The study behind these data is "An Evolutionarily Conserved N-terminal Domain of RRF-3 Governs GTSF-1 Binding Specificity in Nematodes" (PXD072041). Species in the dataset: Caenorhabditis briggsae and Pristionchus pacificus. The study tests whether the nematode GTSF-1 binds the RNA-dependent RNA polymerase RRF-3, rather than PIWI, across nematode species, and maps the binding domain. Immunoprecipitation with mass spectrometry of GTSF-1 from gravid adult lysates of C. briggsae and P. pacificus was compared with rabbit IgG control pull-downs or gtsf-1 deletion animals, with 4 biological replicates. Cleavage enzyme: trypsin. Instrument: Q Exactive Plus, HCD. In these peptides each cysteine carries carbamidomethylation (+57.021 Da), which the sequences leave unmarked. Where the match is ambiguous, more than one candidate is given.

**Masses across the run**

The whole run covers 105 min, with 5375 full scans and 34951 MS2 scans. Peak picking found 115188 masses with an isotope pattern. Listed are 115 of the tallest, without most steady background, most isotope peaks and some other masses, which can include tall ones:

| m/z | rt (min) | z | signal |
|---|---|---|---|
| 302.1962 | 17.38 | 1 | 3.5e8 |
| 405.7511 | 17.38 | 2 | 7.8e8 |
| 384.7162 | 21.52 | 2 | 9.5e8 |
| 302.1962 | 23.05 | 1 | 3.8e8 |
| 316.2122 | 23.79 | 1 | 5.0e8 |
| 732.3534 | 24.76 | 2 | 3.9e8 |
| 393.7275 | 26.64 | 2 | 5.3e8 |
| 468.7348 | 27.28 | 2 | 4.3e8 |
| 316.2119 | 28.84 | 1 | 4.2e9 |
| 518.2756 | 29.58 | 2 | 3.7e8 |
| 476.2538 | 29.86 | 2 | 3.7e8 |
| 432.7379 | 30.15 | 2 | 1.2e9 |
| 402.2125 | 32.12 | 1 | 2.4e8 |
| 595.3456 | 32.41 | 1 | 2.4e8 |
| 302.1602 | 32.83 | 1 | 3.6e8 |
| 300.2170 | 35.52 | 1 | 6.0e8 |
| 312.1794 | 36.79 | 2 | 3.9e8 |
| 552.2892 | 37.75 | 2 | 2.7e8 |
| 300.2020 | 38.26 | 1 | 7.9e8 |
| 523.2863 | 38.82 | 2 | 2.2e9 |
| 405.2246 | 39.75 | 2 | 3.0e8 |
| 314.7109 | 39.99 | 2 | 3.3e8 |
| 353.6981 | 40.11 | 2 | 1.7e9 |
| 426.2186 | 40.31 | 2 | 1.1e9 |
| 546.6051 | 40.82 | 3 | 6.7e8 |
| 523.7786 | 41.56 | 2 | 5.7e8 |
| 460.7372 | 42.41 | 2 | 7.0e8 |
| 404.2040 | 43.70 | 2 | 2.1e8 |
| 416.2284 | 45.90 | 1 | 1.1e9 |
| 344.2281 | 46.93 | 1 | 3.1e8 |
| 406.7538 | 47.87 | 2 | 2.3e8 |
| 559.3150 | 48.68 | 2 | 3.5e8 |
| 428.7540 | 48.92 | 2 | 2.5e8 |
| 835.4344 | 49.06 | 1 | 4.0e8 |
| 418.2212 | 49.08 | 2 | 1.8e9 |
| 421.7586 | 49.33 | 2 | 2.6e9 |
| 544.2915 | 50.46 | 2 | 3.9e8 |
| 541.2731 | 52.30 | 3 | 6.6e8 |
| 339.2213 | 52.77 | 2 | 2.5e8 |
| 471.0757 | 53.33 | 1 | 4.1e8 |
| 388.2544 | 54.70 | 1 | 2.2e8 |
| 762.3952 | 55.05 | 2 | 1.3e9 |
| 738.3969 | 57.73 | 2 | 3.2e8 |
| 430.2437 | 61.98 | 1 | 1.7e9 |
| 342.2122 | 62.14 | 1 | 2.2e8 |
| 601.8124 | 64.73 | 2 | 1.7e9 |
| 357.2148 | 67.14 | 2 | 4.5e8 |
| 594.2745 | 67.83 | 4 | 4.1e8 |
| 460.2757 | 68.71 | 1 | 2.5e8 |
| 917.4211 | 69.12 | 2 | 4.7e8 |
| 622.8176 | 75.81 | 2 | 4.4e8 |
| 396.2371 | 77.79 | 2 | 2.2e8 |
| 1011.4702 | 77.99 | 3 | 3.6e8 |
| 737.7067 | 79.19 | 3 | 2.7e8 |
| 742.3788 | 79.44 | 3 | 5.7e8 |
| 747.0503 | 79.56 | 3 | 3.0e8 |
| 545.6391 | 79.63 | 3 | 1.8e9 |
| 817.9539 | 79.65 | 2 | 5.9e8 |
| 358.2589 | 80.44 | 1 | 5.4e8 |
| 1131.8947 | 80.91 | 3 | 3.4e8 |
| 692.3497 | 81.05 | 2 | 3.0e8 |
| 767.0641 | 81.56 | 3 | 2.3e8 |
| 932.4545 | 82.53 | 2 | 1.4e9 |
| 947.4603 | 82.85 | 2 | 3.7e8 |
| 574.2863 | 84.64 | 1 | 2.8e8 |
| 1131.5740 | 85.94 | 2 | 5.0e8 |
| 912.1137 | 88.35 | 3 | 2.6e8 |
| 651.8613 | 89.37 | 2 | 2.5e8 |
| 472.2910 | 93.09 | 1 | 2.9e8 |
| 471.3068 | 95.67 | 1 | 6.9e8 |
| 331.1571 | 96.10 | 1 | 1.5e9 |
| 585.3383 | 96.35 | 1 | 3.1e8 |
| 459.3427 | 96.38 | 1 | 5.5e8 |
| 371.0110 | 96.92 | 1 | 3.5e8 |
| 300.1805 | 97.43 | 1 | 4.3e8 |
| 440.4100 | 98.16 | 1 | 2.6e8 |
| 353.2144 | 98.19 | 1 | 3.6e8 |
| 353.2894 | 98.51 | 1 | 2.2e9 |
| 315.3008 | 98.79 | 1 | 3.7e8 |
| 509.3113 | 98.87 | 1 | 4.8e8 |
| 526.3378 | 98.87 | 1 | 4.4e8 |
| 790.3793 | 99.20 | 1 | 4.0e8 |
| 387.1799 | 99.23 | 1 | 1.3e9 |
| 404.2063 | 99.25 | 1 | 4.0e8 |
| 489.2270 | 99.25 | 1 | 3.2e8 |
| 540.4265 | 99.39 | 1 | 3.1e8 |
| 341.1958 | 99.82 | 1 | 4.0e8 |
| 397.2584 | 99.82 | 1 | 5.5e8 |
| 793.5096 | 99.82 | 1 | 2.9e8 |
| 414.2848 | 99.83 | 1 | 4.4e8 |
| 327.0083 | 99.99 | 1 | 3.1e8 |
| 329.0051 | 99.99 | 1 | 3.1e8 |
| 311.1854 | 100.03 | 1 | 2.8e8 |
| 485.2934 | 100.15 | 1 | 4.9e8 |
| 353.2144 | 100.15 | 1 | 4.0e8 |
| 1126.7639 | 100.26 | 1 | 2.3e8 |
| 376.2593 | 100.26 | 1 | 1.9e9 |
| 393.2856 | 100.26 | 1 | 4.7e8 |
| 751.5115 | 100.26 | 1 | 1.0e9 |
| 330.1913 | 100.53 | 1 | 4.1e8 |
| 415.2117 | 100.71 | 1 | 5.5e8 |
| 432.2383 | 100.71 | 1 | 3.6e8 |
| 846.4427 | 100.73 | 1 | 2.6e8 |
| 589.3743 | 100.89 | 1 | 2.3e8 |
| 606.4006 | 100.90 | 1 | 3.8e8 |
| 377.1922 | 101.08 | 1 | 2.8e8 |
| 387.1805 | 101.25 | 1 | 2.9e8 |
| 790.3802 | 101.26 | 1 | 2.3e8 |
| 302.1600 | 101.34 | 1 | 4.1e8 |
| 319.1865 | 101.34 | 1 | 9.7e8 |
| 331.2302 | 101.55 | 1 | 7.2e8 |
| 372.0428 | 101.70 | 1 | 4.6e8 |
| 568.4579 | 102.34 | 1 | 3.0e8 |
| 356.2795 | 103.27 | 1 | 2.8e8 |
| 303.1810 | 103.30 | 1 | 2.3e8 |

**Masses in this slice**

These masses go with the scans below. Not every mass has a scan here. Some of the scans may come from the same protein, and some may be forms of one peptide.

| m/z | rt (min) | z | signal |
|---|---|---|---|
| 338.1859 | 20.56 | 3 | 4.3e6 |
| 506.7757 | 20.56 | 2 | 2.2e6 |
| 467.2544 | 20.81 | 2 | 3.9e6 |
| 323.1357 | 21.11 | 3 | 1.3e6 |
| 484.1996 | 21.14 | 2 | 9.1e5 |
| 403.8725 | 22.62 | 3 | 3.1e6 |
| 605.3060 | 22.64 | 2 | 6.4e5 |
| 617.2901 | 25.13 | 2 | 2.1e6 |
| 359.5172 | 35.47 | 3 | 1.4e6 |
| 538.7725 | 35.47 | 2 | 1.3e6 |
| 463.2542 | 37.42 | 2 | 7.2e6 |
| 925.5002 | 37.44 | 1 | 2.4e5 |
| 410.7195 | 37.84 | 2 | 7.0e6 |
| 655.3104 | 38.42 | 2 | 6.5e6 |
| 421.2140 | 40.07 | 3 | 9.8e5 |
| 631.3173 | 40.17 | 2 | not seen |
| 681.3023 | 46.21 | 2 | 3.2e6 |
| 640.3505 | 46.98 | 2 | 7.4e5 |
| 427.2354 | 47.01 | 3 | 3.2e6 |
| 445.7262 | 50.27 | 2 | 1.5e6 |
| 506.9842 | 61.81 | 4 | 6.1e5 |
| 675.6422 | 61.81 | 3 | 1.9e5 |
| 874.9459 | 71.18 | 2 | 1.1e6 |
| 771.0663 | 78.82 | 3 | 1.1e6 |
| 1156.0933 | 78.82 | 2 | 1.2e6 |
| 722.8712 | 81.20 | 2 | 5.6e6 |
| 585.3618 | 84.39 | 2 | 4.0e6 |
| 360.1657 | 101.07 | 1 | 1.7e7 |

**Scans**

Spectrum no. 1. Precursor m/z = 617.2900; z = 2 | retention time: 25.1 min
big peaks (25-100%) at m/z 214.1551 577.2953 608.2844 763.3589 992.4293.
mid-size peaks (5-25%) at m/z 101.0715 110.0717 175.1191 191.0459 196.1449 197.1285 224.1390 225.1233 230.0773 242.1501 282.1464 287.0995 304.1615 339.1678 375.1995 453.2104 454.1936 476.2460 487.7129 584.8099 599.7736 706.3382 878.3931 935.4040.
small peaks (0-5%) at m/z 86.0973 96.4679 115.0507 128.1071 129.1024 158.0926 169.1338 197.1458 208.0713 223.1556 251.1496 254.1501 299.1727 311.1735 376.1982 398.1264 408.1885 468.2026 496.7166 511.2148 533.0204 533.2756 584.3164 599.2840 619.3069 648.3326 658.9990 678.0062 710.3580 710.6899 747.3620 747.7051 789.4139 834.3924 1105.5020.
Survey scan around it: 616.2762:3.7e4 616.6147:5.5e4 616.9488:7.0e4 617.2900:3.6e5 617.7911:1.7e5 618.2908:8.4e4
Peak labels:
| m/z | ion |
|---|---|
| 175.1191 | y1 +R |
| 304.1615 | y2 +E |
| 375.1995 | y3 +A |
| 476.2460 | y4 +T |
| 577.2953 | y5 +T |
| 706.3382 | y6 +E |
| 763.3589 | y7 +G |
| 878.3931 | y8 +D |
| 935.4040 | y9 +G |
| 468.2026 | y9++ |
| 992.4293 | y10 +G |
| 496.7166 | y10++ |
| 1105.5020 | y11 +L |
| 242.1501 | b2 +QL |
| 299.1727 | b3 +G |
| 158.0926 | y1-NH3 |
| 487.7129 | y10-H2O++ |
| 224.1390 | b2-H2O |
| 225.1233 | b2-NH3 |
| 282.1464 | b3-NH3 |
| 339.1678 | b4-NH3 |
| 453.2104 | b5-H2O |
| 454.1936 | b5-NH3 |
| 511.2148 | b6-NH3 |
| 101.0715 | a1 |
| 214.1551 | a2 |
| 608.2844 | precursor-H2O++ |
| 115.0507 | GG internal |
| 230.0773 | GGD internal |
| 287.0995 | GGDG internal |
| 86.0973 | imm(L/I) |
Top hit: QLGGDGETTAER
Assignment confidence: very high

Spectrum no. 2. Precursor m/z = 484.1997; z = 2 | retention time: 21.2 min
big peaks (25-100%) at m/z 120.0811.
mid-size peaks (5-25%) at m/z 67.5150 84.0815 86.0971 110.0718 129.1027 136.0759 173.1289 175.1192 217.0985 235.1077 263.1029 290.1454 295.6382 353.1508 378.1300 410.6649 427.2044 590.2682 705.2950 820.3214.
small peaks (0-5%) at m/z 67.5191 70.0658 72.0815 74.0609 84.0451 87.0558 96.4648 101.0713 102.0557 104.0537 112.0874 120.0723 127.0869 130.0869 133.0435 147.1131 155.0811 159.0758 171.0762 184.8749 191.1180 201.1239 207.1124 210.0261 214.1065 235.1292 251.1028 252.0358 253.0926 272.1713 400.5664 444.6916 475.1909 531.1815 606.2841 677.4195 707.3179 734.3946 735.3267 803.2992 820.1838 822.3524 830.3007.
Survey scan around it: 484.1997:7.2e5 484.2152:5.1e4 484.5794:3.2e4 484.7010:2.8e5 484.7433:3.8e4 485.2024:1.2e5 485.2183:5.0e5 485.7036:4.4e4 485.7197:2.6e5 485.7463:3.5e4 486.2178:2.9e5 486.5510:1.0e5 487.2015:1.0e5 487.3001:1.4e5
Peak labels:
| m/z | ion |
|---|---|
| 175.1192 | y1 +R |
| 290.1454 | y2 +D |
| 427.2044 | y3 +H |
| 590.2682 | y4 +Y |
| 295.6382 | y4++ |
| 705.2950 | y5 +D |
| 353.1508 | y5++ |
| 820.3214 | y6 +D |
| 410.6649 | y6++ |
| 263.1029 | b2 +FD |
| 378.1300 | b3 +D |
| 803.2992 | y6-NH3 |
| 235.1077 | a2 |
| 475.1909 | precursor-H2O++ |
| 253.0926 | HD internal |
| 531.1815 | DDYH internal |
| 110.0718 | imm(H) |
| 112.0874 | imm(R-NH3) |
| 120.0811 | imm(F) |
| 136.0759 | imm(Y) |
Top hit: FDDYHDR
Assignment confidence: very high

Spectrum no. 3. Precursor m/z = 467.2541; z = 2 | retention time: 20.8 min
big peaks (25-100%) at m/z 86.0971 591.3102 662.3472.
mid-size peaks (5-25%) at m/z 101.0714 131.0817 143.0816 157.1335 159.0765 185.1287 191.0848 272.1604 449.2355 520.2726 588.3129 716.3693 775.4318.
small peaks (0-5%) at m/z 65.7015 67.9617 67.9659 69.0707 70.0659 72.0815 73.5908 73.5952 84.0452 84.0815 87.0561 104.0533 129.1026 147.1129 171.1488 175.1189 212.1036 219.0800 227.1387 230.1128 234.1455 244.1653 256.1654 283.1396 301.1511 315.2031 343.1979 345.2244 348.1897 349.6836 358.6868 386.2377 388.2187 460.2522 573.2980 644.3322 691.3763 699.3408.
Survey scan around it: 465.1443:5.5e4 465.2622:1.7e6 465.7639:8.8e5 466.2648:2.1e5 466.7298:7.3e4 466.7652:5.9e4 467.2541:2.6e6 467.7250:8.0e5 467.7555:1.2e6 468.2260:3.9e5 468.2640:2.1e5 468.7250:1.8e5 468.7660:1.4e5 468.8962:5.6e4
Peak labels:
| m/z | ion |
|---|---|
| 147.1129 | y1 +K |
| 234.1455 | y2 +S |
| 348.1897 | y3 +N |
| 449.2355 | y4 +T |
| 520.2726 | y5 +A |
| 591.3102 | y6 +A |
| 662.3472 | y7 +A |
| 775.4318 | y8 +I |
| 388.2187 | y8++ |
| 159.0765 | b2 +SA |
| 272.1604 | b3 +I |
| 343.1979 | b4 +A |
| 129.1026 | y1-H2O |
| 573.2980 | y6-H2O |
| 644.3322 | y7-H2O |
| 131.0817 | a2 |
| 244.1653 | a3 |
| 315.2031 | a4 |
| 143.0816 | AA internal |
| 157.1335 | AI-CO internal |
| 185.1287 | AI internal |
| 256.1654 | AIA internal |
| 84.0815 | imm(K-NH3) |
| 86.0971 | imm(L/I) |
| 87.0561 | imm(N) |
Top hit: SAIAAATNSK
Assignment confidence: very high

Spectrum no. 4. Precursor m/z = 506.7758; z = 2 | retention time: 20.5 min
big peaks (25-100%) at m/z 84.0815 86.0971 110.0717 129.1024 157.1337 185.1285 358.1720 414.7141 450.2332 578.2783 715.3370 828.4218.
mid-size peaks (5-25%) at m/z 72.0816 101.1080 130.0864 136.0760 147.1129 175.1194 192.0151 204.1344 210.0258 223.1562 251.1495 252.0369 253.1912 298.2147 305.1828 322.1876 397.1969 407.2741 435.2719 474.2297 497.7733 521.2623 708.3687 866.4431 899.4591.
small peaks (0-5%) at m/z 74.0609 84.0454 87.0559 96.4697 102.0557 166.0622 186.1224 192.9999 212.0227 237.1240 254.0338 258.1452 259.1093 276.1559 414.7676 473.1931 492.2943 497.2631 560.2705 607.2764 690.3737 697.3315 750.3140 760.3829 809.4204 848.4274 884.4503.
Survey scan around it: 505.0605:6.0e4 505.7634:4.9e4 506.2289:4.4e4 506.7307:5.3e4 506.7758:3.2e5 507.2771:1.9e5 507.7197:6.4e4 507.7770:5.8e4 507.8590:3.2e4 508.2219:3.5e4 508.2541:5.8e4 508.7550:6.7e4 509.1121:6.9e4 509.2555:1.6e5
Peak labels:
| m/z | ion |
|---|---|
| 147.1129 | y1 +K |
| 204.1344 | y2 +G |
| 305.1828 | y3 +T |
| 521.2623 | y5 +SE |
| 578.2783 | y6 +G |
| 715.3370 | y7 +H |
| 358.1720 | y7++ |
| 828.4218 | y8 +L |
| 414.7141 | y8++ |
| 899.4591 | y9 +A |
| 450.2332 | y9++ |
| 185.1285 | b2 +IA |
| 298.2147 | b3 +L |
| 435.2719 | b4 +H |
| 492.2943 | b5 +G |
| 708.3687 | b7 +SE |
| 809.4204 | b8 +T |
| 866.4431 | b9 +G |
| 129.1024 | y1-H2O |
| 130.0864 | y1-NH3 |
| 186.1224 | y2-H2O |
| 560.2705 | y6-H2O |
| 697.3315 | y7-H2O |
| 848.4274 | b9-H2O |
| 157.1337 | a2 |
| 407.2741 | a4 |
| 497.7733 | precursor-H2O++ |
| 223.1562 | LH-CO internal |
| 251.1495 | LH internal |
| 322.1876 | ALH internal |
| 74.0609 | imm(T) |
| 84.0454 | imm(E-H2O) |
| 84.0815 | imm(K-NH3) |
| 86.0971 | imm(L/I) |
| 101.1080 | imm(K) |
| 102.0557 | imm(E) |
| 110.0717 | imm(H) |
Top hit: IALHGSETGK
Assignment confidence: very high

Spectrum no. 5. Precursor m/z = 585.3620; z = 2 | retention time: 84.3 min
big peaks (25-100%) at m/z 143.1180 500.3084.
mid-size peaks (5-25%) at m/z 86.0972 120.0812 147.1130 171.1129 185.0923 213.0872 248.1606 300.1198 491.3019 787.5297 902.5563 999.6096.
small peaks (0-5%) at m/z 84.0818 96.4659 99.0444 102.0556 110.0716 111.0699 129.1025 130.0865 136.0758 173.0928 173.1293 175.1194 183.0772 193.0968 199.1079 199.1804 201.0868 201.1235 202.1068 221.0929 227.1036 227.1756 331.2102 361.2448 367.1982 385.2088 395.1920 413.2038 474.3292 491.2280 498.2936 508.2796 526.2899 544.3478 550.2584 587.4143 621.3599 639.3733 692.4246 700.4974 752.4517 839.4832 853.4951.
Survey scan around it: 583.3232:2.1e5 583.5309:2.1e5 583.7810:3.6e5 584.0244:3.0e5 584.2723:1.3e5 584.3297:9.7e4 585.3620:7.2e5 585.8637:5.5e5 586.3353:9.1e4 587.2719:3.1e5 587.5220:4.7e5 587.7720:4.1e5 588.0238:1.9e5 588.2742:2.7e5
Peak labels:
| m/z | ion |
|---|---|
| 147.1130 | y1 +K |
| 248.1606 | y2 +T |
| 361.2448 | y3 +L |
| 474.3292 | y4 +L |
| 587.4143 | y5 +L |
| 700.4974 | y6 +L |
| 787.5297 | y7 +S |
| 902.5563 | y8 +D |
| 999.6096 | y9 +P |
| 500.3084 | y9++ |
| 171.1129 | b2 +AV |
| 129.1025 | y1-H2O |
| 130.0865 | y1-NH3 |
| 491.3019 | y9-H2O++ |
| 143.1180 | a2 |
| 173.1293 | SL-CO internal |
| 185.0923 | PD-CO internal |
| 199.1804 | LL-CO internal |
| 201.1235 | SL internal |
| 213.0872 | PD internal |
| 227.1756 | LL internal |
| 300.1198 | PDS internal |
| 413.2038 | PDSL internal |
| 526.2899 | PDSLL internal |
| 639.3733 | PDSLLL internal |
| 84.0818 | imm(K-NH3) |
| 86.0972 | imm(L/I) |
Top hit: AVPDSLLLLTK
Assignment confidence: very high

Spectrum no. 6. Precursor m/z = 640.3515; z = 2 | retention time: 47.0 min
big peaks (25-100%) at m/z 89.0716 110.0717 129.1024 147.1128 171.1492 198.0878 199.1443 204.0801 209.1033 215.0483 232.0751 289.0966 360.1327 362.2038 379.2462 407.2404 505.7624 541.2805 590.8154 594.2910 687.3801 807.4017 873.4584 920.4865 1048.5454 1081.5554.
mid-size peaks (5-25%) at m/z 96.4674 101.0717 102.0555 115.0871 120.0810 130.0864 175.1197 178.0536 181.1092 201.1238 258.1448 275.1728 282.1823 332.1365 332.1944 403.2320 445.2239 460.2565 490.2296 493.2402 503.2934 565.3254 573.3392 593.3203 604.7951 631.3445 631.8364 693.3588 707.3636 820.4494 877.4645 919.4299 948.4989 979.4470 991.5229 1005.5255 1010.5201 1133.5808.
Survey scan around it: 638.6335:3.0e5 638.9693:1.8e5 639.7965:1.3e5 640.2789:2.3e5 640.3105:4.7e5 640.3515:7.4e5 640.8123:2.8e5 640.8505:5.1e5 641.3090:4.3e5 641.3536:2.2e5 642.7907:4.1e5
Peak labels:
| m/z | ion |
|---|---|
| 147.1128 | y1 +K |
| 275.1728 | y2 +Q |
| 332.1944 | y3 +G |
| 403.2320 | y4 +A |
| 460.2565 | y5 +G |
| 573.3392 | y6 +I |
| 687.3801 | y7 +N |
| 873.4584 | y8 +W |
| 1010.5201 | y9 +H |
| 505.7624 | y9++ |
| 1081.5554 | y10 +A |
| 541.2805 | y10++ |
| 590.8154 | y11++ +V |
| 199.1443 | b2 +VV |
| 407.2404 | b4 +AH |
| 593.3203 | b5 +W |
| 707.3636 | b6 +N |
| 820.4494 | b7 +I |
| 877.4645 | b8 +G |
| 948.4989 | b9 +A |
| 1005.5255 | b10 +G |
| 1133.5808 | b11 +Q |
| 129.1024 | y1-H2O |
| 130.0864 | y1-NH3 |
| 258.1448 | y2-NH3 |
| 171.1492 | a2 |
| 379.2462 | a4 |
| 565.3254 | a5 |
| 631.3445 | precursor-H2O++ |
| 631.8364 | precursor-NH3++ |
| 181.1092 | AH-CO internal |
| 209.1033 | AH internal |
| 101.0717 | imm(Q) |
| 110.0717 | imm(H) |
Top hit: VVAHWNIGAGQK
Assignment confidence: very high
Apparently also in the isolation window: ACGAINVTMSQK, 2+, precursor 640.31. Ions: b2 232.0751, b3 289.0966, b4 360.1327, y3 362.2038, y5 594.2910, y6 693.3588, y7 807.4017, y8 920.4865, y9 991.5229, y10 1048.5454

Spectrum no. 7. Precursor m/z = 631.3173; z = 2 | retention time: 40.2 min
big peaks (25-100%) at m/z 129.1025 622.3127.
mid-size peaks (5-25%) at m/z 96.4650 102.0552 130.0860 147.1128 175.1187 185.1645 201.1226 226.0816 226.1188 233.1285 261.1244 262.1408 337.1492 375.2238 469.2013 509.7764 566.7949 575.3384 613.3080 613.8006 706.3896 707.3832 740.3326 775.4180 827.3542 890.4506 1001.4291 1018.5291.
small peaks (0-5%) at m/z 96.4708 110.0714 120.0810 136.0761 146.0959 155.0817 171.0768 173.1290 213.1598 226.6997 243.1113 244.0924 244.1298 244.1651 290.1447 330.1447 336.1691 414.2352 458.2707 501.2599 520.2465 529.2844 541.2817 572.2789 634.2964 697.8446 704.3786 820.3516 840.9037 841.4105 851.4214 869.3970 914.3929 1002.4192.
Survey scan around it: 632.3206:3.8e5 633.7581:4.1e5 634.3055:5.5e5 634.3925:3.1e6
Peak labels:
| m/z | ion |
|---|---|
| 147.1128 | y1 +K |
| 262.1408 | y2 +D |
| 375.2238 | y3 +L |
| 575.3384 | y5 +SL |
| 704.3786 | y6 +E |
| 775.4180 | y7 +A |
| 890.4506 | y8 +D |
| 509.7764 | y9++ +K |
| 566.7949 | y10++ +N |
| 244.0924 | b2 +EN |
| 129.1025 | y1-H2O |
| 130.0860 | y1-NH3 |
| 244.1298 | y2-H2O |
| 501.2599 | y9-NH3++ |
| 226.0816 | b2-H2O |
| 469.2013 | b4-H2O |
| 869.3970 | b8-H2O |
| 102.0552 | a1 |
| 622.3127 | precursor-H2O++ |
| 173.1290 | SL-CO internal |
| 201.1226 | SL internal |
Top hit: ENKDAESLLDK
Assignment confidence: very high

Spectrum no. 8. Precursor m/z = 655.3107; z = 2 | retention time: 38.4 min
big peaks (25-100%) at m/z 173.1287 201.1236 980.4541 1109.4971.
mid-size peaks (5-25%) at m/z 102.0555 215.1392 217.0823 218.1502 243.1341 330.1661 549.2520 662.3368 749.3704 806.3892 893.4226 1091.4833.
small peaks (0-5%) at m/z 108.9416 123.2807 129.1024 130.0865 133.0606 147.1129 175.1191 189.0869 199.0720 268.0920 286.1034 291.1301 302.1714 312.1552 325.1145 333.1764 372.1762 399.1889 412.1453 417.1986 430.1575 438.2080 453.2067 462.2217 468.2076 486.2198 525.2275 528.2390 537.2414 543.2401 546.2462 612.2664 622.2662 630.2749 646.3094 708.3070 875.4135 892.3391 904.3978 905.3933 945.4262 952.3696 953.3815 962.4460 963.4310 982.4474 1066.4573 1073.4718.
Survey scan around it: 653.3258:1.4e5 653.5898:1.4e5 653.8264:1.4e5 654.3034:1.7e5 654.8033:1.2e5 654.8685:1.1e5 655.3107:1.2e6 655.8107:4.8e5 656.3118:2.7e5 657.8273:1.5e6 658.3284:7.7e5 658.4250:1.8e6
Peak labels:
| m/z | ion |
|---|---|
| 147.1129 | y1 +K |
| 218.1502 | y2 +A |
| 333.1764 | y3 +D |
| 462.2217 | y4 +E |
| 549.2520 | y5 +S |
| 662.3368 | y6 +L |
| 749.3704 | y7 +S |
| 806.3892 | y8 +G |
| 893.4226 | y9 +S |
| 980.4541 | y10 +S |
| 1109.4971 | y11 +E |
| 201.1236 | b2 +SL |
| 330.1661 | b3 +E |
| 417.1986 | b4 +S |
| 129.1024 | y1-H2O |
| 130.0865 | y1-NH3 |
| 875.4135 | y9-H2O |
| 438.2080 | y9-H2O++ |
| 962.4460 | y10-H2O |
| 963.4310 | y10-NH3 |
| 1091.4833 | y11-H2O |
| 546.2462 | y11-H2O++ |
| 312.1552 | b3-H2O |
| 399.1889 | b4-H2O |
| 486.2198 | b5-H2O |
| 543.2401 | b6-H2O |
| 630.2749 | b7-H2O |
| 173.1287 | a2 |
| 302.1714 | a3 |
| 646.3094 | precursor-H2O++ |
| 189.0869 | ES-CO internal |
| 199.0720 | ES-H2O internal |
| 215.1392 | LE-CO internal |
| 217.0823 | ES internal |
| 243.1341 | LE internal |
| 102.0555 | imm(E) |
Top hit: SLESSGSLSEDAK
Assignment confidence: very high

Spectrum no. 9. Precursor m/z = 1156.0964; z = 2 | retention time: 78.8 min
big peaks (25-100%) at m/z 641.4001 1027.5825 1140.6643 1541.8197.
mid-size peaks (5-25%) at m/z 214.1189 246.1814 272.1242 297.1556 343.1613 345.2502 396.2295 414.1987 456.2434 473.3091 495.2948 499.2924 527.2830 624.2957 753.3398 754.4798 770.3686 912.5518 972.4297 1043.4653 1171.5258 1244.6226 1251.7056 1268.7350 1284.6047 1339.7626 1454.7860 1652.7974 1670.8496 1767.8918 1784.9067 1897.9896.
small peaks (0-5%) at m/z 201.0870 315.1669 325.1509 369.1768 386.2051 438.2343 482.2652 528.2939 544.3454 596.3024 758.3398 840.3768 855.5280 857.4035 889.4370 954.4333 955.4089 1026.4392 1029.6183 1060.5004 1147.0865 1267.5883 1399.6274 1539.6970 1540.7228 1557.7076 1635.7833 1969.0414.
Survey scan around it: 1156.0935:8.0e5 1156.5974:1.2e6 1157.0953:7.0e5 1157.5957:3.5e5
Peak labels:
| m/z | ion |
|---|---|
| 246.1814 | y2 +VK |
| 345.2502 | y3 +V |
| 473.3091 | y4 +Q |
| 544.3454 | y5 +A |
| 641.4001 | y6 +P |
| 754.4798 | y7 +L |
| 855.5280 | y8 +T |
| 912.5518 | y9 +G |
| 1027.5825 | y10 +D |
| 1140.6643 | y11 +I |
| 1339.7626 | y13 +AQ |
| 1454.7860 | y14 +D |
| 1541.8197 | y15 +S |
| 1670.8496 | y16 +E |
| 1784.9067 | y17 +N |
| 1897.9896 | y18 +L |
| 1969.0414 | y19 +A |
| 214.1189 | b3 +AAA |
| 343.1613 | b4 +E |
| 414.1987 | b5 +A |
| 527.2830 | b6 +L |
| 770.3686 | b8 +NE |
| 857.4035 | b9 +S |
| 972.4297 | b10 +D |
| 1043.4653 | b11 +A |
| 1171.5258 | b12 +Q |
| 1284.6047 | b13 +I |
| 1399.6274 | b14 +D |
| 1557.7076 | b16 +GT |
| 1251.7056 | y12-NH3 |
| 1767.8918 | y17-NH3 |
| 325.1509 | b4-H2O |
| 624.2957 | b7-NH3 |
| 753.3398 | b8-NH3 |
| 840.3768 | b9-NH3 |
| 955.4089 | b10-NH3 |
| 1026.4392 | b11-NH3 |
| 1267.5883 | b13-NH3 |
| 1539.6970 | b16-H2O |
| 315.1669 | a4 |
| 386.2051 | a5 |
| 1147.0865 | precursor-H2O++ |
| 201.0870 | AE internal |
| 272.1242 | AAE internal |
| 297.1556 | PAQ internal |
| 495.2948 | PAQVV internal |
Top hit: AAAEALNESDAQIDGTLPAQVVK
Assignment confidence: very high

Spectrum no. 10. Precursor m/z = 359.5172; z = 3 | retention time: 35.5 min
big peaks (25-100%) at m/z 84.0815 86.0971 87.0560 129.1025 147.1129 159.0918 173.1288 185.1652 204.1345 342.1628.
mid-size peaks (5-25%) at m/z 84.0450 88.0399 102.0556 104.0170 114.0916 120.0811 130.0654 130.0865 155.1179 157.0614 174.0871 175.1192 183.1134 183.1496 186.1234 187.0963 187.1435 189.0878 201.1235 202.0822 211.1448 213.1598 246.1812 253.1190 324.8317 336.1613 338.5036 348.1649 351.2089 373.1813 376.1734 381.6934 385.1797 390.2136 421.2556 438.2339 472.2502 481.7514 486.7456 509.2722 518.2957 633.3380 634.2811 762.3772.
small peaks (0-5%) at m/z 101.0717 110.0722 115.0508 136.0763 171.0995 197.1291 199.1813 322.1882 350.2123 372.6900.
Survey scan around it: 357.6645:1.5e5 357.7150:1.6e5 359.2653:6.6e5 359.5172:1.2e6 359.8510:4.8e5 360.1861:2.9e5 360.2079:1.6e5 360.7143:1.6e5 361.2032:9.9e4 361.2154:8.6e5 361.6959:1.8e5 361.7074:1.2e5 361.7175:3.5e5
Peak labels:
| m/z | ion |
|---|---|
| 147.1129 | y1 +K |
| 204.1345 | y2 +G |
| 390.2136 | y3 +W |
| 634.2811 | y5 +DE |
| 762.3772 | y6 +K |
| 381.6934 | y6++ |
| 438.2339 | y7++ +L |
| 481.7514 | y8++ +S |
| 202.0822 | b2 +NS |
| 129.1025 | y1-H2O |
| 130.0865 | y1-NH3 |
| 186.1234 | y2-H2O |
| 187.0963 | y3-NH3++ |
| 372.6900 | y6-H2O++ |
| 87.0560 | a1 |
| 174.0871 | a2 |
| 173.1288 | SL-CO internal |
| 183.1134 | SL-H2O internal |
| 201.1235 | SL internal |
| 84.0450 | imm(E-H2O) |
| 84.0815 | imm(K-NH3) |
| 86.0971 | imm(L/I) |
| 88.0399 | imm(D) |
| 102.0556 | imm(E) |
| 159.0918 | imm(W) |
Top hit: NSLKDEWGK
Assignment confidence: very high

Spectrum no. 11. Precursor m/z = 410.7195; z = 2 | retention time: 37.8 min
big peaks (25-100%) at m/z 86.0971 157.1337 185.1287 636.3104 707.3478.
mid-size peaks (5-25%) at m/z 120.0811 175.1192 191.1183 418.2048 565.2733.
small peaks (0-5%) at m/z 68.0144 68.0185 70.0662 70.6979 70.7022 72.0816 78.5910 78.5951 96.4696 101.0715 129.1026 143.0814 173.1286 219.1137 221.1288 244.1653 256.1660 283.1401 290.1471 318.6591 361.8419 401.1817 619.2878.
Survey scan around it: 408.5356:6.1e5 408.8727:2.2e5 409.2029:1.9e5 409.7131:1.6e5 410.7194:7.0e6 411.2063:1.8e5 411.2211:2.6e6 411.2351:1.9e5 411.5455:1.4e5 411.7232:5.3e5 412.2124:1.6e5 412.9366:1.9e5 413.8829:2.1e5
Peak labels:
| m/z | ion |
|---|---|
| 175.1192 | y1 +R |
| 290.1471 | y2 +D |
| 418.2048 | y3 +Q |
| 565.2733 | y4 +F |
| 283.1401 | y4++ |
| 636.3104 | y5 +A |
| 318.6591 | y5++ |
| 707.3478 | y6 +A |
| 185.1287 | b2 +LA |
| 256.1660 | b3 +A |
| 401.1817 | y3-NH3 |
| 619.2878 | y5-NH3 |
| 157.1337 | a2 |
| 143.0814 | AA internal |
| 191.1183 | AF-CO internal |
| 219.1137 | AF internal |
| 86.0971 | imm(L/I) |
| 101.0715 | imm(Q) |
| 120.0811 | imm(F) |
Top hit: LAAFQDR
Assignment confidence: very high

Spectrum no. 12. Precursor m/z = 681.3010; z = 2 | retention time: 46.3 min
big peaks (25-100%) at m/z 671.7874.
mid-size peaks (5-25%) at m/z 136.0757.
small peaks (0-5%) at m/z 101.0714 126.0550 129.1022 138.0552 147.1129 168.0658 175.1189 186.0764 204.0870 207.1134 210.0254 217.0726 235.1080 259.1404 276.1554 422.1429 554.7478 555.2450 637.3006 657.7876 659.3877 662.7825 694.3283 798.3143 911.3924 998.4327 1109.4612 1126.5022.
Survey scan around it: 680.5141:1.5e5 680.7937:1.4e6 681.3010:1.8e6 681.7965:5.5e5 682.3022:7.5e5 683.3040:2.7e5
Peak labels:
| m/z | ion |
|---|---|
| 147.1129 | y1 +K |
| 276.1554 | y2 +E |
| 798.3143 | y6 |
| 911.3924 | y7 +L |
| 998.4327 | y8 +S |
| 235.1080 | b2 +YA |
| 129.1022 | y1-H2O |
| 1109.4612 | y9-NH3 |
| 554.7478 | y9-H2O++ |
| 207.1134 | a2 |
| 671.7874 | precursor-H2O++ |
| 101.0714 | imm(Q) |
| 136.0757 | imm(Y) |
| 555.2450 | y9-H2O++ isotope |
Top hit: YAQSLDEYDEK at M+1
Assignment confidence: high

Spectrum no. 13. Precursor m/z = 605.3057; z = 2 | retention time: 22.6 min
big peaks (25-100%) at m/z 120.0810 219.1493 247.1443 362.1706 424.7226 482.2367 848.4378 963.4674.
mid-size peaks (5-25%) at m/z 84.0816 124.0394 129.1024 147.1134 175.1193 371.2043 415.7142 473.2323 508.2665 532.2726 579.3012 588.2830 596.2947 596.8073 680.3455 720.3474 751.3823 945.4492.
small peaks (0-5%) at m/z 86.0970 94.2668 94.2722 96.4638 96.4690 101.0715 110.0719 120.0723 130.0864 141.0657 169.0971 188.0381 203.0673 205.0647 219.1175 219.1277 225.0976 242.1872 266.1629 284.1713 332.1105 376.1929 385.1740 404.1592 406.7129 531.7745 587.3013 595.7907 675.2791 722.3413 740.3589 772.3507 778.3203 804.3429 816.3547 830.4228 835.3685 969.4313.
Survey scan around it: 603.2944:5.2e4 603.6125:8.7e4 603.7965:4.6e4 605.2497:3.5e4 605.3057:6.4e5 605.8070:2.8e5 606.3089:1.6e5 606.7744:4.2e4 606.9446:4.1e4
Peak labels:
| m/z | ion |
|---|---|
| 147.1134 | y1 +K |
| 284.1713 | y2 +H |
| 371.2043 | y3 +S |
| 508.2665 | y4 +H |
| 579.3012 | y5 +A |
| 680.3455 | y6 +T |
| 751.3823 | y7 +A |
| 376.1929 | y7++ |
| 848.4378 | y8 +P |
| 424.7226 | y8++ |
| 963.4674 | y9 +D |
| 482.2367 | y9++ |
| 531.7745 | y10++ +V |
| 247.1443 | b2 +FV |
| 362.1706 | b3 +D |
| 129.1024 | y1-H2O |
| 130.0864 | y1-NH3 |
| 266.1629 | y2-H2O |
| 830.4228 | y8-H2O |
| 415.7142 | y8-H2O++ |
| 945.4492 | y9-H2O |
| 473.2323 | y9-H2O++ |
| 219.1493 | a2 |
| 596.2947 | precursor-H2O++ |
| 169.0971 | PA internal |
| 225.0976 | HS internal |
| 385.1740 | DPAT internal |
| 84.0816 | imm(K-NH3) |
| 110.0719 | imm(H) |
| 120.0810 | imm(F) |
Top hit: FVDPATAHSHK
Assignment confidence: very high

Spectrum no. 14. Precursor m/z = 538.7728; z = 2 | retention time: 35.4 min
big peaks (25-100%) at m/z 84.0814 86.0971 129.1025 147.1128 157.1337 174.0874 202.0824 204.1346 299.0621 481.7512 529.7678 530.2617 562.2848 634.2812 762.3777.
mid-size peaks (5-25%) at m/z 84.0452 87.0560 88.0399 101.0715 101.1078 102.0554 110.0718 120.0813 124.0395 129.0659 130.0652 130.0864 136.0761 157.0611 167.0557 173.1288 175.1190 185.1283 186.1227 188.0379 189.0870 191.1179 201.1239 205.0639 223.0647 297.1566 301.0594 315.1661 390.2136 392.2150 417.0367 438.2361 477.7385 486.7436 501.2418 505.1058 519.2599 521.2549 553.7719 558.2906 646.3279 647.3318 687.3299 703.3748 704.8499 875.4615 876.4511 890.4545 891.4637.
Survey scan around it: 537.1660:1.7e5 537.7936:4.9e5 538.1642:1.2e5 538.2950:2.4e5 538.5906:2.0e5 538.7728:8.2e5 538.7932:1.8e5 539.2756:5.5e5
The same neutral mass as scan 10, at another charge and at about the same time. Recurring here: that scan's b2, y1, y2, y3, y5, y6, y7++ and y8++.
Peak labels:
| m/z | ion |
|---|---|
| 147.1128 | y1 +K |
| 204.1346 | y2 +G |
| 390.2136 | y3 +W |
| 519.2599 | y4 +E |
| 634.2812 | y5 +D |
| 762.3777 | y6 +K |
| 875.4615 | y7 +L |
| 438.2361 | y7++ |
| 481.7512 | y8++ +S |
| 202.0824 | b2 +NS |
| 315.1661 | b3 +L |
| 558.2906 | b5 +KD |
| 687.3299 | b6 +E |
| 129.1025 | y1-H2O |
| 130.0864 | y1-NH3 |
| 186.1227 | y2-H2O |
| 501.2418 | y4-H2O |
| 297.1566 | b3-H2O |
| 87.0560 | a1 |
| 174.0874 | a2 |
| 529.7678 | precursor-H2O++ |
| 530.2617 | precursor-NH3++ |
| 173.1288 | SL-CO internal |
| 201.1239 | SL internal |
| 84.0452 | imm(E-H2O) |
| 84.0814 | imm(K-NH3) |
| 86.0971 | imm(L/I) |
| 88.0399 | imm(D) |
| 101.1078 | imm(K) |
| 102.0554 | imm(E) |
Top hit: NSLKDEWGK
Assignment confidence: very high

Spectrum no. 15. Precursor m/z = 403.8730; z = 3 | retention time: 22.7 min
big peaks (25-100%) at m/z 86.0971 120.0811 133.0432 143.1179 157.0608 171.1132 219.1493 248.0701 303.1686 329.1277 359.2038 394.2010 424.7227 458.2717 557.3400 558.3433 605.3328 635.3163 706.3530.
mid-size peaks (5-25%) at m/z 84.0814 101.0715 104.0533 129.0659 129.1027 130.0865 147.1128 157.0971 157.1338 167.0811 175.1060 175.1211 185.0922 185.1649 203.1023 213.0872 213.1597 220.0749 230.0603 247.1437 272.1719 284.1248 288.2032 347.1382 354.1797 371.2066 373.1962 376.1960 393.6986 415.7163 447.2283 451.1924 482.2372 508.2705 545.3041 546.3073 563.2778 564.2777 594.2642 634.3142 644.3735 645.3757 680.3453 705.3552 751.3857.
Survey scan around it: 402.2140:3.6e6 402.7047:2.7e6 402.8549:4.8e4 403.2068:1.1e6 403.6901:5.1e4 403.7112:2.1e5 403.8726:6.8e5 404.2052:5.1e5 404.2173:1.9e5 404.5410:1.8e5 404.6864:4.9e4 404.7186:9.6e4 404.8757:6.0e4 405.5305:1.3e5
Same neutral mass as scan 13, at another charge and at about the same time. Recurring here: that scan's y1, y3, y4, y6, y7, y7++, y8++ and y9++.
Peak labels:
| m/z | ion |
|---|---|
| 147.1128 | y1 +K |
| 371.2066 | y3 +SH |
| 508.2705 | y4 +H |
| 680.3453 | y6 +TA |
| 751.3857 | y7 +A |
| 376.1960 | y7++ |
| 424.7227 | y8++ +P |
| 482.2372 | y9++ +D |
| 247.1437 | b2 +FV |
| 129.1027 | y1-H2O |
| 130.0865 | y1-NH3 |
| 354.1797 | y3-NH3 |
| 415.7163 | y8-H2O++ |
| 219.1493 | a2 |
| 284.1248 | DPA internal |
| 84.0814 | imm(K-NH3) |
| 120.0811 | imm(F) |
Top hit: FVDPATAHSHK
Assignment confidence: very high
Apparently also in the isolation window: CSVVSPR, 2+, precursor 402.71. Ions: y1 175.1211, b2 248.0701, y2 272.1719, b3 347.1382, y3 359.2038, y4 458.2717, y5 557.3400, y6 644.3735

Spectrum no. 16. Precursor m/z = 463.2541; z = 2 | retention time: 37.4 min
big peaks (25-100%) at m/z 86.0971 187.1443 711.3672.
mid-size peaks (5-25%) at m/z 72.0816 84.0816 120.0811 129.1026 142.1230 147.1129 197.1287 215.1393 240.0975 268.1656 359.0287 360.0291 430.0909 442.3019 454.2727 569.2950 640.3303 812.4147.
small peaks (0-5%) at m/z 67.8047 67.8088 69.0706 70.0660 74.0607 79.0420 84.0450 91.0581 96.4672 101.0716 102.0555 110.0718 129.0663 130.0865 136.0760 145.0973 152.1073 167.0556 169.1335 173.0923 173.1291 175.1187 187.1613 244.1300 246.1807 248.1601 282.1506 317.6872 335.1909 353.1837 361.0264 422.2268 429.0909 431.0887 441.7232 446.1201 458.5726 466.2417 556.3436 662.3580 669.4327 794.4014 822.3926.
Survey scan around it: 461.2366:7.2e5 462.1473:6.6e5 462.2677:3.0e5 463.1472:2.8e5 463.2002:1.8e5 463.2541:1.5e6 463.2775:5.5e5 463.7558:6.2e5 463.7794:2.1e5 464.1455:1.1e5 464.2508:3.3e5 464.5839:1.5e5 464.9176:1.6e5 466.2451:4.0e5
Peak labels:
| m/z | ion |
|---|---|
| 147.1129 | y1 +K |
| 248.1601 | y2 +T |
| 335.1909 | y3 +S |
| 422.2268 | y4 +S |
| 569.2950 | y5 +F |
| 640.3303 | y6 +A |
| 711.3672 | y7 +A |
| 812.4147 | y8 +T |
| 215.1393 | b2 +IT |
| 129.1026 | y1-H2O |
| 130.0865 | y1-NH3 |
| 794.4014 | y8-H2O |
| 197.1287 | b2-H2O |
| 268.1656 | b3-H2O |
| 187.1443 | a2 |
| 145.0973 | TA-CO internal |
| 173.0923 | TA internal |
| 244.1300 | TAA internal |
| 74.0607 | imm(T) |
| 84.0816 | imm(K-NH3) |
| 86.0971 | imm(L/I) |
| 120.0811 | imm(F) |
Top hit: ITAAFSSTK
Assignment confidence: very high

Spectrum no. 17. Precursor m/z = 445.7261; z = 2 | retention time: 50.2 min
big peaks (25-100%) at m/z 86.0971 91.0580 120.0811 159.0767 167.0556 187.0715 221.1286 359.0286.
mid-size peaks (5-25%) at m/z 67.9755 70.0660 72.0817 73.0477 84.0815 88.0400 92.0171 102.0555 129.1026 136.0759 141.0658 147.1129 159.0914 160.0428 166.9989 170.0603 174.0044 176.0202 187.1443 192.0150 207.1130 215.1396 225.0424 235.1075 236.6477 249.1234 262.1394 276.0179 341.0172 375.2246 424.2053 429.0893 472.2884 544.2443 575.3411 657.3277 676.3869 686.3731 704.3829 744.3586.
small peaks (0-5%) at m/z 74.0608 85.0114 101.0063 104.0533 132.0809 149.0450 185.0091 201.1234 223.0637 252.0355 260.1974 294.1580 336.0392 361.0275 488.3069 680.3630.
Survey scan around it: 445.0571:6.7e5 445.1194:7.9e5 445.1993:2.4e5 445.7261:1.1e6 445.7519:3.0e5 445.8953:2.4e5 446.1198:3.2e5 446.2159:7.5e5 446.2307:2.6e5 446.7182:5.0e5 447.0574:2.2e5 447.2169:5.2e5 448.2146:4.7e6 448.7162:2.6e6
Relative to scan 7, the neutral mass is about 371.18 Da lighter. Shared peaks include that scan's y1, y2, y3, y5 and y6.
Peak labels:
| m/z | ion |
|---|---|
| 147.1129 | y1 +K |
| 262.1394 | y2 +D |
| 375.2246 | y3 +L |
| 488.3069 | y4 +L |
| 575.3411 | y5 +S |
| 704.3829 | y6 +E |
| 187.0715 | b2 +DA |
| 129.1026 | y1-H2O |
| 686.3731 | y6-H2O |
| 88.0400 | a1 |
| 159.0767 | a2 |
| 84.0815 | imm(K-NH3) |
| 86.0971 | imm(L/I) |
| 102.0555 | imm(E) |
Top hit: DAESLLDK
Assignment confidence: very high

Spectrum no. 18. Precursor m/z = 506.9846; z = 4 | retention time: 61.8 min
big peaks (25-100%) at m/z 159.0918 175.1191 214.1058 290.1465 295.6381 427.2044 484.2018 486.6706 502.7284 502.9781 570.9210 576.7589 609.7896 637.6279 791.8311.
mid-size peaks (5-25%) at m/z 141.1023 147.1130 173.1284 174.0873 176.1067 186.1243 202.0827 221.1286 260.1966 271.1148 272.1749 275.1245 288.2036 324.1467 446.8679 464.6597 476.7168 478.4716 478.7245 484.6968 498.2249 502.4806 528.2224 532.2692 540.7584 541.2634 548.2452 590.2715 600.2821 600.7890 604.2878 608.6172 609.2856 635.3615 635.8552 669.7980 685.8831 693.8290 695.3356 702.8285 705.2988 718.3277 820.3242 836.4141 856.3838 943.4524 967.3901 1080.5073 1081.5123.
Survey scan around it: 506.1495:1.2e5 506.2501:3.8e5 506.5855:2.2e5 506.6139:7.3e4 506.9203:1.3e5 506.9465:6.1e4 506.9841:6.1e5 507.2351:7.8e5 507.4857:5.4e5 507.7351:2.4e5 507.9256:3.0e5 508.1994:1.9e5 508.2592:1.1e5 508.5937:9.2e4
Against scan 2, the neutral mass is about 1057.52 Da heavier. Shared peaks include scan 2's y1, y2, y3, y4, y4++, y5 and y6.
Peak labels:
| m/z | ion |
|---|---|
| 175.1191 | y1 +R |
| 290.1465 | y2 +D |
| 427.2044 | y3 +H |
| 214.1058 | y3++ |
| 590.2715 | y4 +Y |
| 295.6381 | y4++ |
| 705.2988 | y5 +D |
| 820.3242 | y6 +D |
| 967.3901 | y7 +F |
| 484.2018 | y7++ |
| 548.2452 | y8++ +K |
| 576.7589 | y9++ +G |
| 669.7980 | y10++ +W |
| 446.8679 | y10+++ |
| 791.8311 | y12++ +DE |
| 528.2224 | y12+++ |
| 570.9210 | y13+++ +K |
| 608.6172 | y14+++ +L |
| 637.6279 | y15+++ +S |
| 478.4716 | y15++++ |
| 202.0827 | b2 +NS |
| 718.3277 | b12++ |
| 541.2634 | b5-NH3 |
| 856.3838 | b7-NH3 |
| 174.0873 | a2 |
| 502.4806 | precursor-H2O++++ |
| 502.7284 | precursor-NH3++++ |
| 186.1243 | GK internal |
| 159.0918 | imm(W) |
| 478.7245 | y15++++ isotope |
| 502.9781 | precursor-NH3++++ isotope |
Top hit: NSLKDEWGKFDDYHDR
Assignment confidence: very high

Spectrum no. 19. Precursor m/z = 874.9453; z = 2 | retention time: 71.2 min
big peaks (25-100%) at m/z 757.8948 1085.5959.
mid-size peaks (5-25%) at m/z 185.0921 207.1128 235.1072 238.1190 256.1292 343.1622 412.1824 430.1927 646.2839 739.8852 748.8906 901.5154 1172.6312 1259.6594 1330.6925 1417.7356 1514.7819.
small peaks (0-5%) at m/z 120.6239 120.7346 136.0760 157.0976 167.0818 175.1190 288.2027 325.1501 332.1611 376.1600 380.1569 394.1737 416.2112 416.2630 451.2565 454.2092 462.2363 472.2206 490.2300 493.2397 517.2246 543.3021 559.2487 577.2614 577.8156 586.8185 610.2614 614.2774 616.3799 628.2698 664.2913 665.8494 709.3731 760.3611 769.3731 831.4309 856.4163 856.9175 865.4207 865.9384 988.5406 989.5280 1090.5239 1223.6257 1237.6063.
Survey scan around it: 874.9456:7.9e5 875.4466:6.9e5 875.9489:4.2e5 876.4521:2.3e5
Peak labels:
| m/z | ion |
|---|---|
| 175.1190 | y1 +R |
| 288.2027 | y2 +L |
| 416.2630 | y3 +Q |
| 616.3799 | y5 +SI |
| 901.5154 | y8 +PST |
| 451.2565 | y8++ |
| 988.5406 | y9 +S |
| 1085.5959 | y10 +P |
| 543.3021 | y10++ |
| 1172.6312 | y11 +S |
| 586.8185 | y11++ |
| 1259.6594 | y12 +S |
| 1330.6925 | y13 +A |
| 665.8494 | y13++ |
| 1417.7356 | y14 +S |
| 709.3731 | y14++ |
| 1514.7819 | y15 +P |
| 757.8948 | y15++ |
| 831.4309 | y16++ +F |
| 235.1072 | b2 +SF |
| 332.1611 | b3 +P |
| 490.2300 | b5 +SA |
| 577.2614 | b6 +S |
| 664.2913 | b7 +S |
| 577.8156 | y11-H2O++ |
| 748.8906 | y15-H2O++ |
| 472.2206 | b5-H2O |
| 559.2487 | b6-H2O |
| 646.2839 | b7-H2O |
| 207.1128 | a2 |
| 462.2363 | a5 |
| 865.9384 | precursor-H2O++ |
| 157.0976 | PS-CO internal |
| 167.0818 | PS-H2O internal |
| 185.0921 | PS internal |
| 238.1190 | PSA-H2O internal |
| 256.1292 | PSA internal |
| 343.1622 | PSAS internal |
| 430.1927 | PSASS internal |
Top hit: SFPSASSPSPSTSIQLR
Assignment confidence: very high

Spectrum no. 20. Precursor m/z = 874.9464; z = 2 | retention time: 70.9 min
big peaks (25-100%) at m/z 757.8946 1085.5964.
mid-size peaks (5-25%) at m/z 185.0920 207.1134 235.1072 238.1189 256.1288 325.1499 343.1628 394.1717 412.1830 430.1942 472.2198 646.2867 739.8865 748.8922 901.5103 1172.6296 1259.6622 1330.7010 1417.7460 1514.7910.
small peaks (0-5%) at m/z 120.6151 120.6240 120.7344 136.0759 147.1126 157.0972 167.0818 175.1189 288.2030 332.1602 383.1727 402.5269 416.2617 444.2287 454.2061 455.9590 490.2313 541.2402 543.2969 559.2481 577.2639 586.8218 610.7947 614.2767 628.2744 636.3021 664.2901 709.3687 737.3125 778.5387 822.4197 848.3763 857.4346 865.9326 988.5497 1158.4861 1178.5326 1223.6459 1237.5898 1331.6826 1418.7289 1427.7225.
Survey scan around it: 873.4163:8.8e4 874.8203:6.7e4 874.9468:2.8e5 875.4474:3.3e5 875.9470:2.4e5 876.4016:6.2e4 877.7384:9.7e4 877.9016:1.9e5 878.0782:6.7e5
Same precursor as scan 19 and at about the same time. Recurring here: that scan's y11, y11++, y12, y13, y14, y14++, y15 and y15++.
Peak labels:
| m/z | ion |
|---|---|
| 175.1189 | y1 +R |
| 288.2030 | y2 +L |
| 416.2617 | y3 +Q |
| 901.5103 | y8 |
| 988.5497 | y9 +S |
| 1085.5964 | y10 +P |
| 543.2969 | y10++ |
| 1172.6296 | y11 +S |
| 586.8218 | y11++ |
| 1259.6622 | y12 +S |
| 1330.7010 | y13 +A |
| 1417.7460 | y14 +S |
| 709.3687 | y14++ |
| 1514.7910 | y15 +P |
| 757.8946 | y15++ |
| 235.1072 | b2 +SF |
| 332.1602 | b3 +P |
| 490.2313 | b5 +SA |
| 577.2639 | b6 +S |
| 664.2901 | b7 +S |
| 848.3763 | b9 +PS |
| 748.8922 | y15-H2O++ |
| 822.4197 | y16-H2O++ |
| 472.2198 | b5-H2O |
| 559.2481 | b6-H2O |
| 646.2867 | b7-H2O |
| 207.1134 | a2 |
| 636.3021 | a7 |
| 865.9326 | precursor-H2O++ |
| 157.0972 | PS-CO internal |
| 167.0818 | PS-H2O internal |
| 185.0920 | PS internal |
| 238.1189 | PSA-H2O internal |
| 256.1288 | PSA internal |
| 343.1628 | PSAS internal |
| 430.1942 | PSASS internal |
Top hit: SFPSASSPSPSTSIQLR
Assignment confidence: very high

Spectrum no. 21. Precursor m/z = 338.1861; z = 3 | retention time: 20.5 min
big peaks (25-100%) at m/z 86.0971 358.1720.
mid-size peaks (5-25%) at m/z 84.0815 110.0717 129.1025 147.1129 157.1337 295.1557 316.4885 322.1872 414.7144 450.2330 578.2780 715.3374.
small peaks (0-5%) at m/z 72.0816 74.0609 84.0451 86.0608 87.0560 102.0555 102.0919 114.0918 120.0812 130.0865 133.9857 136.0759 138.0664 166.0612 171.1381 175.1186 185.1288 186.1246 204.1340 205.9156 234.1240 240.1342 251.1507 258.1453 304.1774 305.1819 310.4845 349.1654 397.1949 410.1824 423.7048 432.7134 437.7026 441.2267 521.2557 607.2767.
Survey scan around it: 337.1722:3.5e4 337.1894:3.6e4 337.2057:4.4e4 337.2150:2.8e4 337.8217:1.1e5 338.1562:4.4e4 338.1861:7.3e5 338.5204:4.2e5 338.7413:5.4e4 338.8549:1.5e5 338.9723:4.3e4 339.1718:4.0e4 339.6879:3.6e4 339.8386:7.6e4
Same neutral mass as scan 4, in a different charge state and at about the same time. Recurring here: that scan's y2, y3, y5, y6, y7, y7++, y8++ and y9++.
Peak labels:
| m/z | ion |
|---|---|
| 147.1129 | y1 +K |
| 74.0609 | y1++ |
| 204.1340 | y2 +G |
| 305.1819 | y3 +T |
| 521.2557 | y5 +SE |
| 578.2780 | y6 +G |
| 715.3374 | y7 +H |
| 358.1720 | y7++ |
| 414.7144 | y8++ +L |
| 450.2330 | y9++ +A |
| 185.1288 | b2 +IA |
| 129.1025 | y1-H2O |
| 130.0865 | y1-NH3 |
| 186.1246 | y2-H2O |
| 349.1654 | y7-H2O++ |
| 441.2267 | y9-H2O++ |
| 157.1337 | a2 |
| 251.1507 | LH internal |
| 322.1872 | ALH internal |
| 84.0451 | imm(E-H2O) |
| 84.0815 | imm(K-NH3) |
| 86.0971 | imm(L/I) |
| 102.0555 | imm(E) |
| 110.0717 | imm(H) |
Top hit: IALHGSETGK
Assignment confidence: very high

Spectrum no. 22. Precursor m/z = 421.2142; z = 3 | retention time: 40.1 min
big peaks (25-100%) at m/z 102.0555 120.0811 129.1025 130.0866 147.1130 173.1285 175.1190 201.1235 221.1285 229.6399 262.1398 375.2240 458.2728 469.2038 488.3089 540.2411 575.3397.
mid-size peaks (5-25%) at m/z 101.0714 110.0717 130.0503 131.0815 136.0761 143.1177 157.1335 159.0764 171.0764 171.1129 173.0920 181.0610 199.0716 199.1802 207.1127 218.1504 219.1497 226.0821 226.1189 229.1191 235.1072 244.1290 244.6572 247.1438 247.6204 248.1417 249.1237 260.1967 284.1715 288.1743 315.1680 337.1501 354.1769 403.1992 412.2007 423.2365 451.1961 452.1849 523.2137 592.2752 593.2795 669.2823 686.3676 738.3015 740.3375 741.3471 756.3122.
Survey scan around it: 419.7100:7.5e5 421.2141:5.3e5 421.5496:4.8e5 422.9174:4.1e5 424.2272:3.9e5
Same neutral mass as scan 7, in a different charge state and at about the same time. Shared peaks include scan 7's y1, y2, y3 and y5.
Peak labels:
| m/z | ion |
|---|---|
| 147.1130 | y1 +K |
| 262.1398 | y2 +D |
| 375.2240 | y3 +L |
| 488.3089 | y4 +L |
| 244.6572 | y4++ |
| 575.3397 | y5 +S |
| 288.1743 | y5++ |
| 129.1025 | y1-H2O |
| 130.0866 | y1-NH3 |
| 244.1290 | y2-H2O |
| 686.3676 | y6-H2O |
| 226.0821 | b2-H2O |
| 354.1769 | b3-H2O |
| 469.2038 | b4-H2O |
| 235.1072 | b4-H2O++ |
| 540.2411 | b5-H2O |
| 669.2823 | b6-H2O |
| 756.3122 | b7-H2O |
| 102.0555 | a1 |
| 173.1285 | SL-CO internal |
| 201.1235 | SL internal |
| 229.1191 | LD internal |
| 315.1680 | KDA internal |
Top hit: ENKDAESLLDK
Assignment confidence: very high

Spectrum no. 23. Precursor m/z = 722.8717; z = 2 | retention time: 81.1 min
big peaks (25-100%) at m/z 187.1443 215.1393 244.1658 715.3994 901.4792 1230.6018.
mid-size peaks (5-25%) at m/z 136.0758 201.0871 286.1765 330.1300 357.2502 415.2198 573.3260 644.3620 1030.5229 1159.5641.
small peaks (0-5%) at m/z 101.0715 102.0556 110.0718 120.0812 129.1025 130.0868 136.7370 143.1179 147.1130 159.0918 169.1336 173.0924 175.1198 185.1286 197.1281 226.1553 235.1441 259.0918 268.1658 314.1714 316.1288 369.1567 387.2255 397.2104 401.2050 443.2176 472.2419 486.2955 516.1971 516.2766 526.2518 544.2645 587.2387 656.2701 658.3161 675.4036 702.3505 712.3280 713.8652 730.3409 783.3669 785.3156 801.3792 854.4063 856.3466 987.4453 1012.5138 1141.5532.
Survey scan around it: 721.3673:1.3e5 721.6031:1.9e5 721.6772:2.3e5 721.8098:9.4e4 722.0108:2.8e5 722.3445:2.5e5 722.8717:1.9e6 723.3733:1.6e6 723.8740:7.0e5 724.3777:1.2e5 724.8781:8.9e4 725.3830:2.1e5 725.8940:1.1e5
Peak labels:
| m/z | ion |
|---|---|
| 147.1130 | y1 +K |
| 244.1658 | y2 +P |
| 357.2502 | y3 +L |
| 486.2955 | y4 +E |
| 573.3260 | y5 +S |
| 644.3620 | y6 +A |
| 715.3994 | y7 +A |
| 901.4792 | y8 +W |
| 1030.5229 | y9 +E |
| 1159.5641 | y10 +E |
| 1230.6018 | y11 +A |
| 215.1393 | b2 +TL |
| 286.1765 | b3 +A |
| 415.2198 | b4 +E |
| 544.2645 | b5 +E |
| 730.3409 | b6 +W |
| 801.3792 | b7 +A |
| 129.1025 | y1-H2O |
| 130.0868 | y1-NH3 |
| 226.1553 | y2-H2O |
| 314.1714 | y6-NH3++ |
| 1012.5138 | y9-H2O |
| 1141.5532 | y10-H2O |
| 197.1281 | b2-H2O |
| 268.1658 | b3-H2O |
| 397.2104 | b4-H2O |
| 526.2518 | b5-H2O |
| 712.3280 | b6-H2O |
| 783.3669 | b7-H2O |
| 854.4063 | b8-H2O |
| 187.1443 | a2 |
| 387.2255 | a4 |
| 702.3505 | a6 |
| 713.8652 | precursor-H2O++ |
| 173.0924 | AE-CO internal |
| 185.1286 | LA internal |
| 201.0871 | AE internal |
| 259.0918 | EE internal |
| 316.1288 | EW internal |
| 330.1300 | AEE internal |
| 401.2050 | ASEL internal |
| 443.2176 | LAEE internal |
| 102.0556 | imm(E) |
| 159.0918 | imm(W) |
Top hit: TLAEEWAASELPK
Assignment confidence: very high

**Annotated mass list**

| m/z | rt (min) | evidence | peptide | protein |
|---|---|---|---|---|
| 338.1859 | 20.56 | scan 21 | IALHGSETGK | Lam-3 (A0A2A6BM23) |
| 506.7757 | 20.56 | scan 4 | IALHGSETGK | Lam-3 (A0A2A6BM23) |
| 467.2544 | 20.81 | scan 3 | SAIAAATNSK | Lam-3 (A0A2A6BM23) |
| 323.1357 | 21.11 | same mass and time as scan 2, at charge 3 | FDDYHDR | Lam-3 (A0A2A6BM23) |
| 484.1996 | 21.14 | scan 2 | FDDYHDR | Lam-3 (A0A2A6BM23) |
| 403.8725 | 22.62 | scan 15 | FVDPATAHSHK | Lam-3 (A0A2A6BM23) |
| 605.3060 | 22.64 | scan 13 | FVDPATAHSHK | Lam-3 (A0A2A6BM23) |
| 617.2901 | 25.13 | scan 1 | QLGGDGETTAER | Lam-3 (A0A2A6BM23) |
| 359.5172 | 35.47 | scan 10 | NSLKDEWGK | Lam-3 (A0A2A6BM23) |
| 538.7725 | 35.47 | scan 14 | NSLKDEWGK | Lam-3 (A0A2A6BM23) |
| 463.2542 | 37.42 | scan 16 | ITAAFSSTK | Lam-3 (A0A2A6BM23) |
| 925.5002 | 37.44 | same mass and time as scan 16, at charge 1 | ITAAFSSTK | Lam-3 (A0A2A6BM23) |
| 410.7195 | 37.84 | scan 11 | LAAFQDR | Lam-3 (A0A2A6BM23) |
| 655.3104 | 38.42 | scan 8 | SLESSGSLSEDAK | Lam-3 (A0A2A6BM23) |
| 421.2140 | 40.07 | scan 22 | ENKDAESLLDK | Lam-3 (A0A2A6BM23) |
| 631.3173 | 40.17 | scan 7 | ENKDAESLLDK | Lam-3 (A0A2A6BM23) |
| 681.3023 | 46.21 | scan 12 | YAQSLDEYDEK at M+1 | Lam-3 (A0A2A6BM23) |
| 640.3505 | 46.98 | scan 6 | VVAHWNIGAGQK | Lam-3 (A0A2A6BM23) |
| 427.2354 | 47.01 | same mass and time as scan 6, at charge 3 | VVAHWNIGAGQK | Lam-3 (A0A2A6BM23) |
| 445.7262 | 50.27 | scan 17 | DAESLLDK | Lam-3 (A0A2A6BM23) |
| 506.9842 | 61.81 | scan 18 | NSLKDEWGKFDDYHDR | Lam-3 (A0A2A6BM23) |
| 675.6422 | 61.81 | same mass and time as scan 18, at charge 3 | NSLKDEWGKFDDYHDR | Lam-3 (A0A2A6BM23) |
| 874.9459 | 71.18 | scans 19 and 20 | SFPSASSPSPSTSIQLR | Lam-3 (A0A2A6BM23) |
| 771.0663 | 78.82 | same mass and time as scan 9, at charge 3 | AAAEALNESDAQIDGTLPAQVVK | Lam-3 (A0A2A6BM23) |
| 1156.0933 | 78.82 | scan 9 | AAAEALNESDAQIDGTLPAQVVK | Lam-3 (A0A2A6BM23) |
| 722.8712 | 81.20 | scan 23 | TLAEEWAASELPK | Lam-3 (A0A2A6BM23) |
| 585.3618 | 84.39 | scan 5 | AVPDSLLLLTK | Lam-3 (A0A2A6BM23) |
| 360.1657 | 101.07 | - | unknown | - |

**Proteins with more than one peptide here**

- Scans 1, 2, 3, 4, 5, 6, 7, 8, 9, 10, 11, 12, 13, 14, 15, 16, 17, 18, 19, 20, 21, 22 and 23: 18 peptides of Lam-3 (WBGene00109058, A0A2A6BM23, Pristionchus pacificus). These scans cover residues 1649-1670, 1678-1686, 1719-1778, 1781-1806, 1877-1888, 1892-1898, 1918-1927, 1931-1947, 1953-1963 and 1984-1995 of its 2969 residues.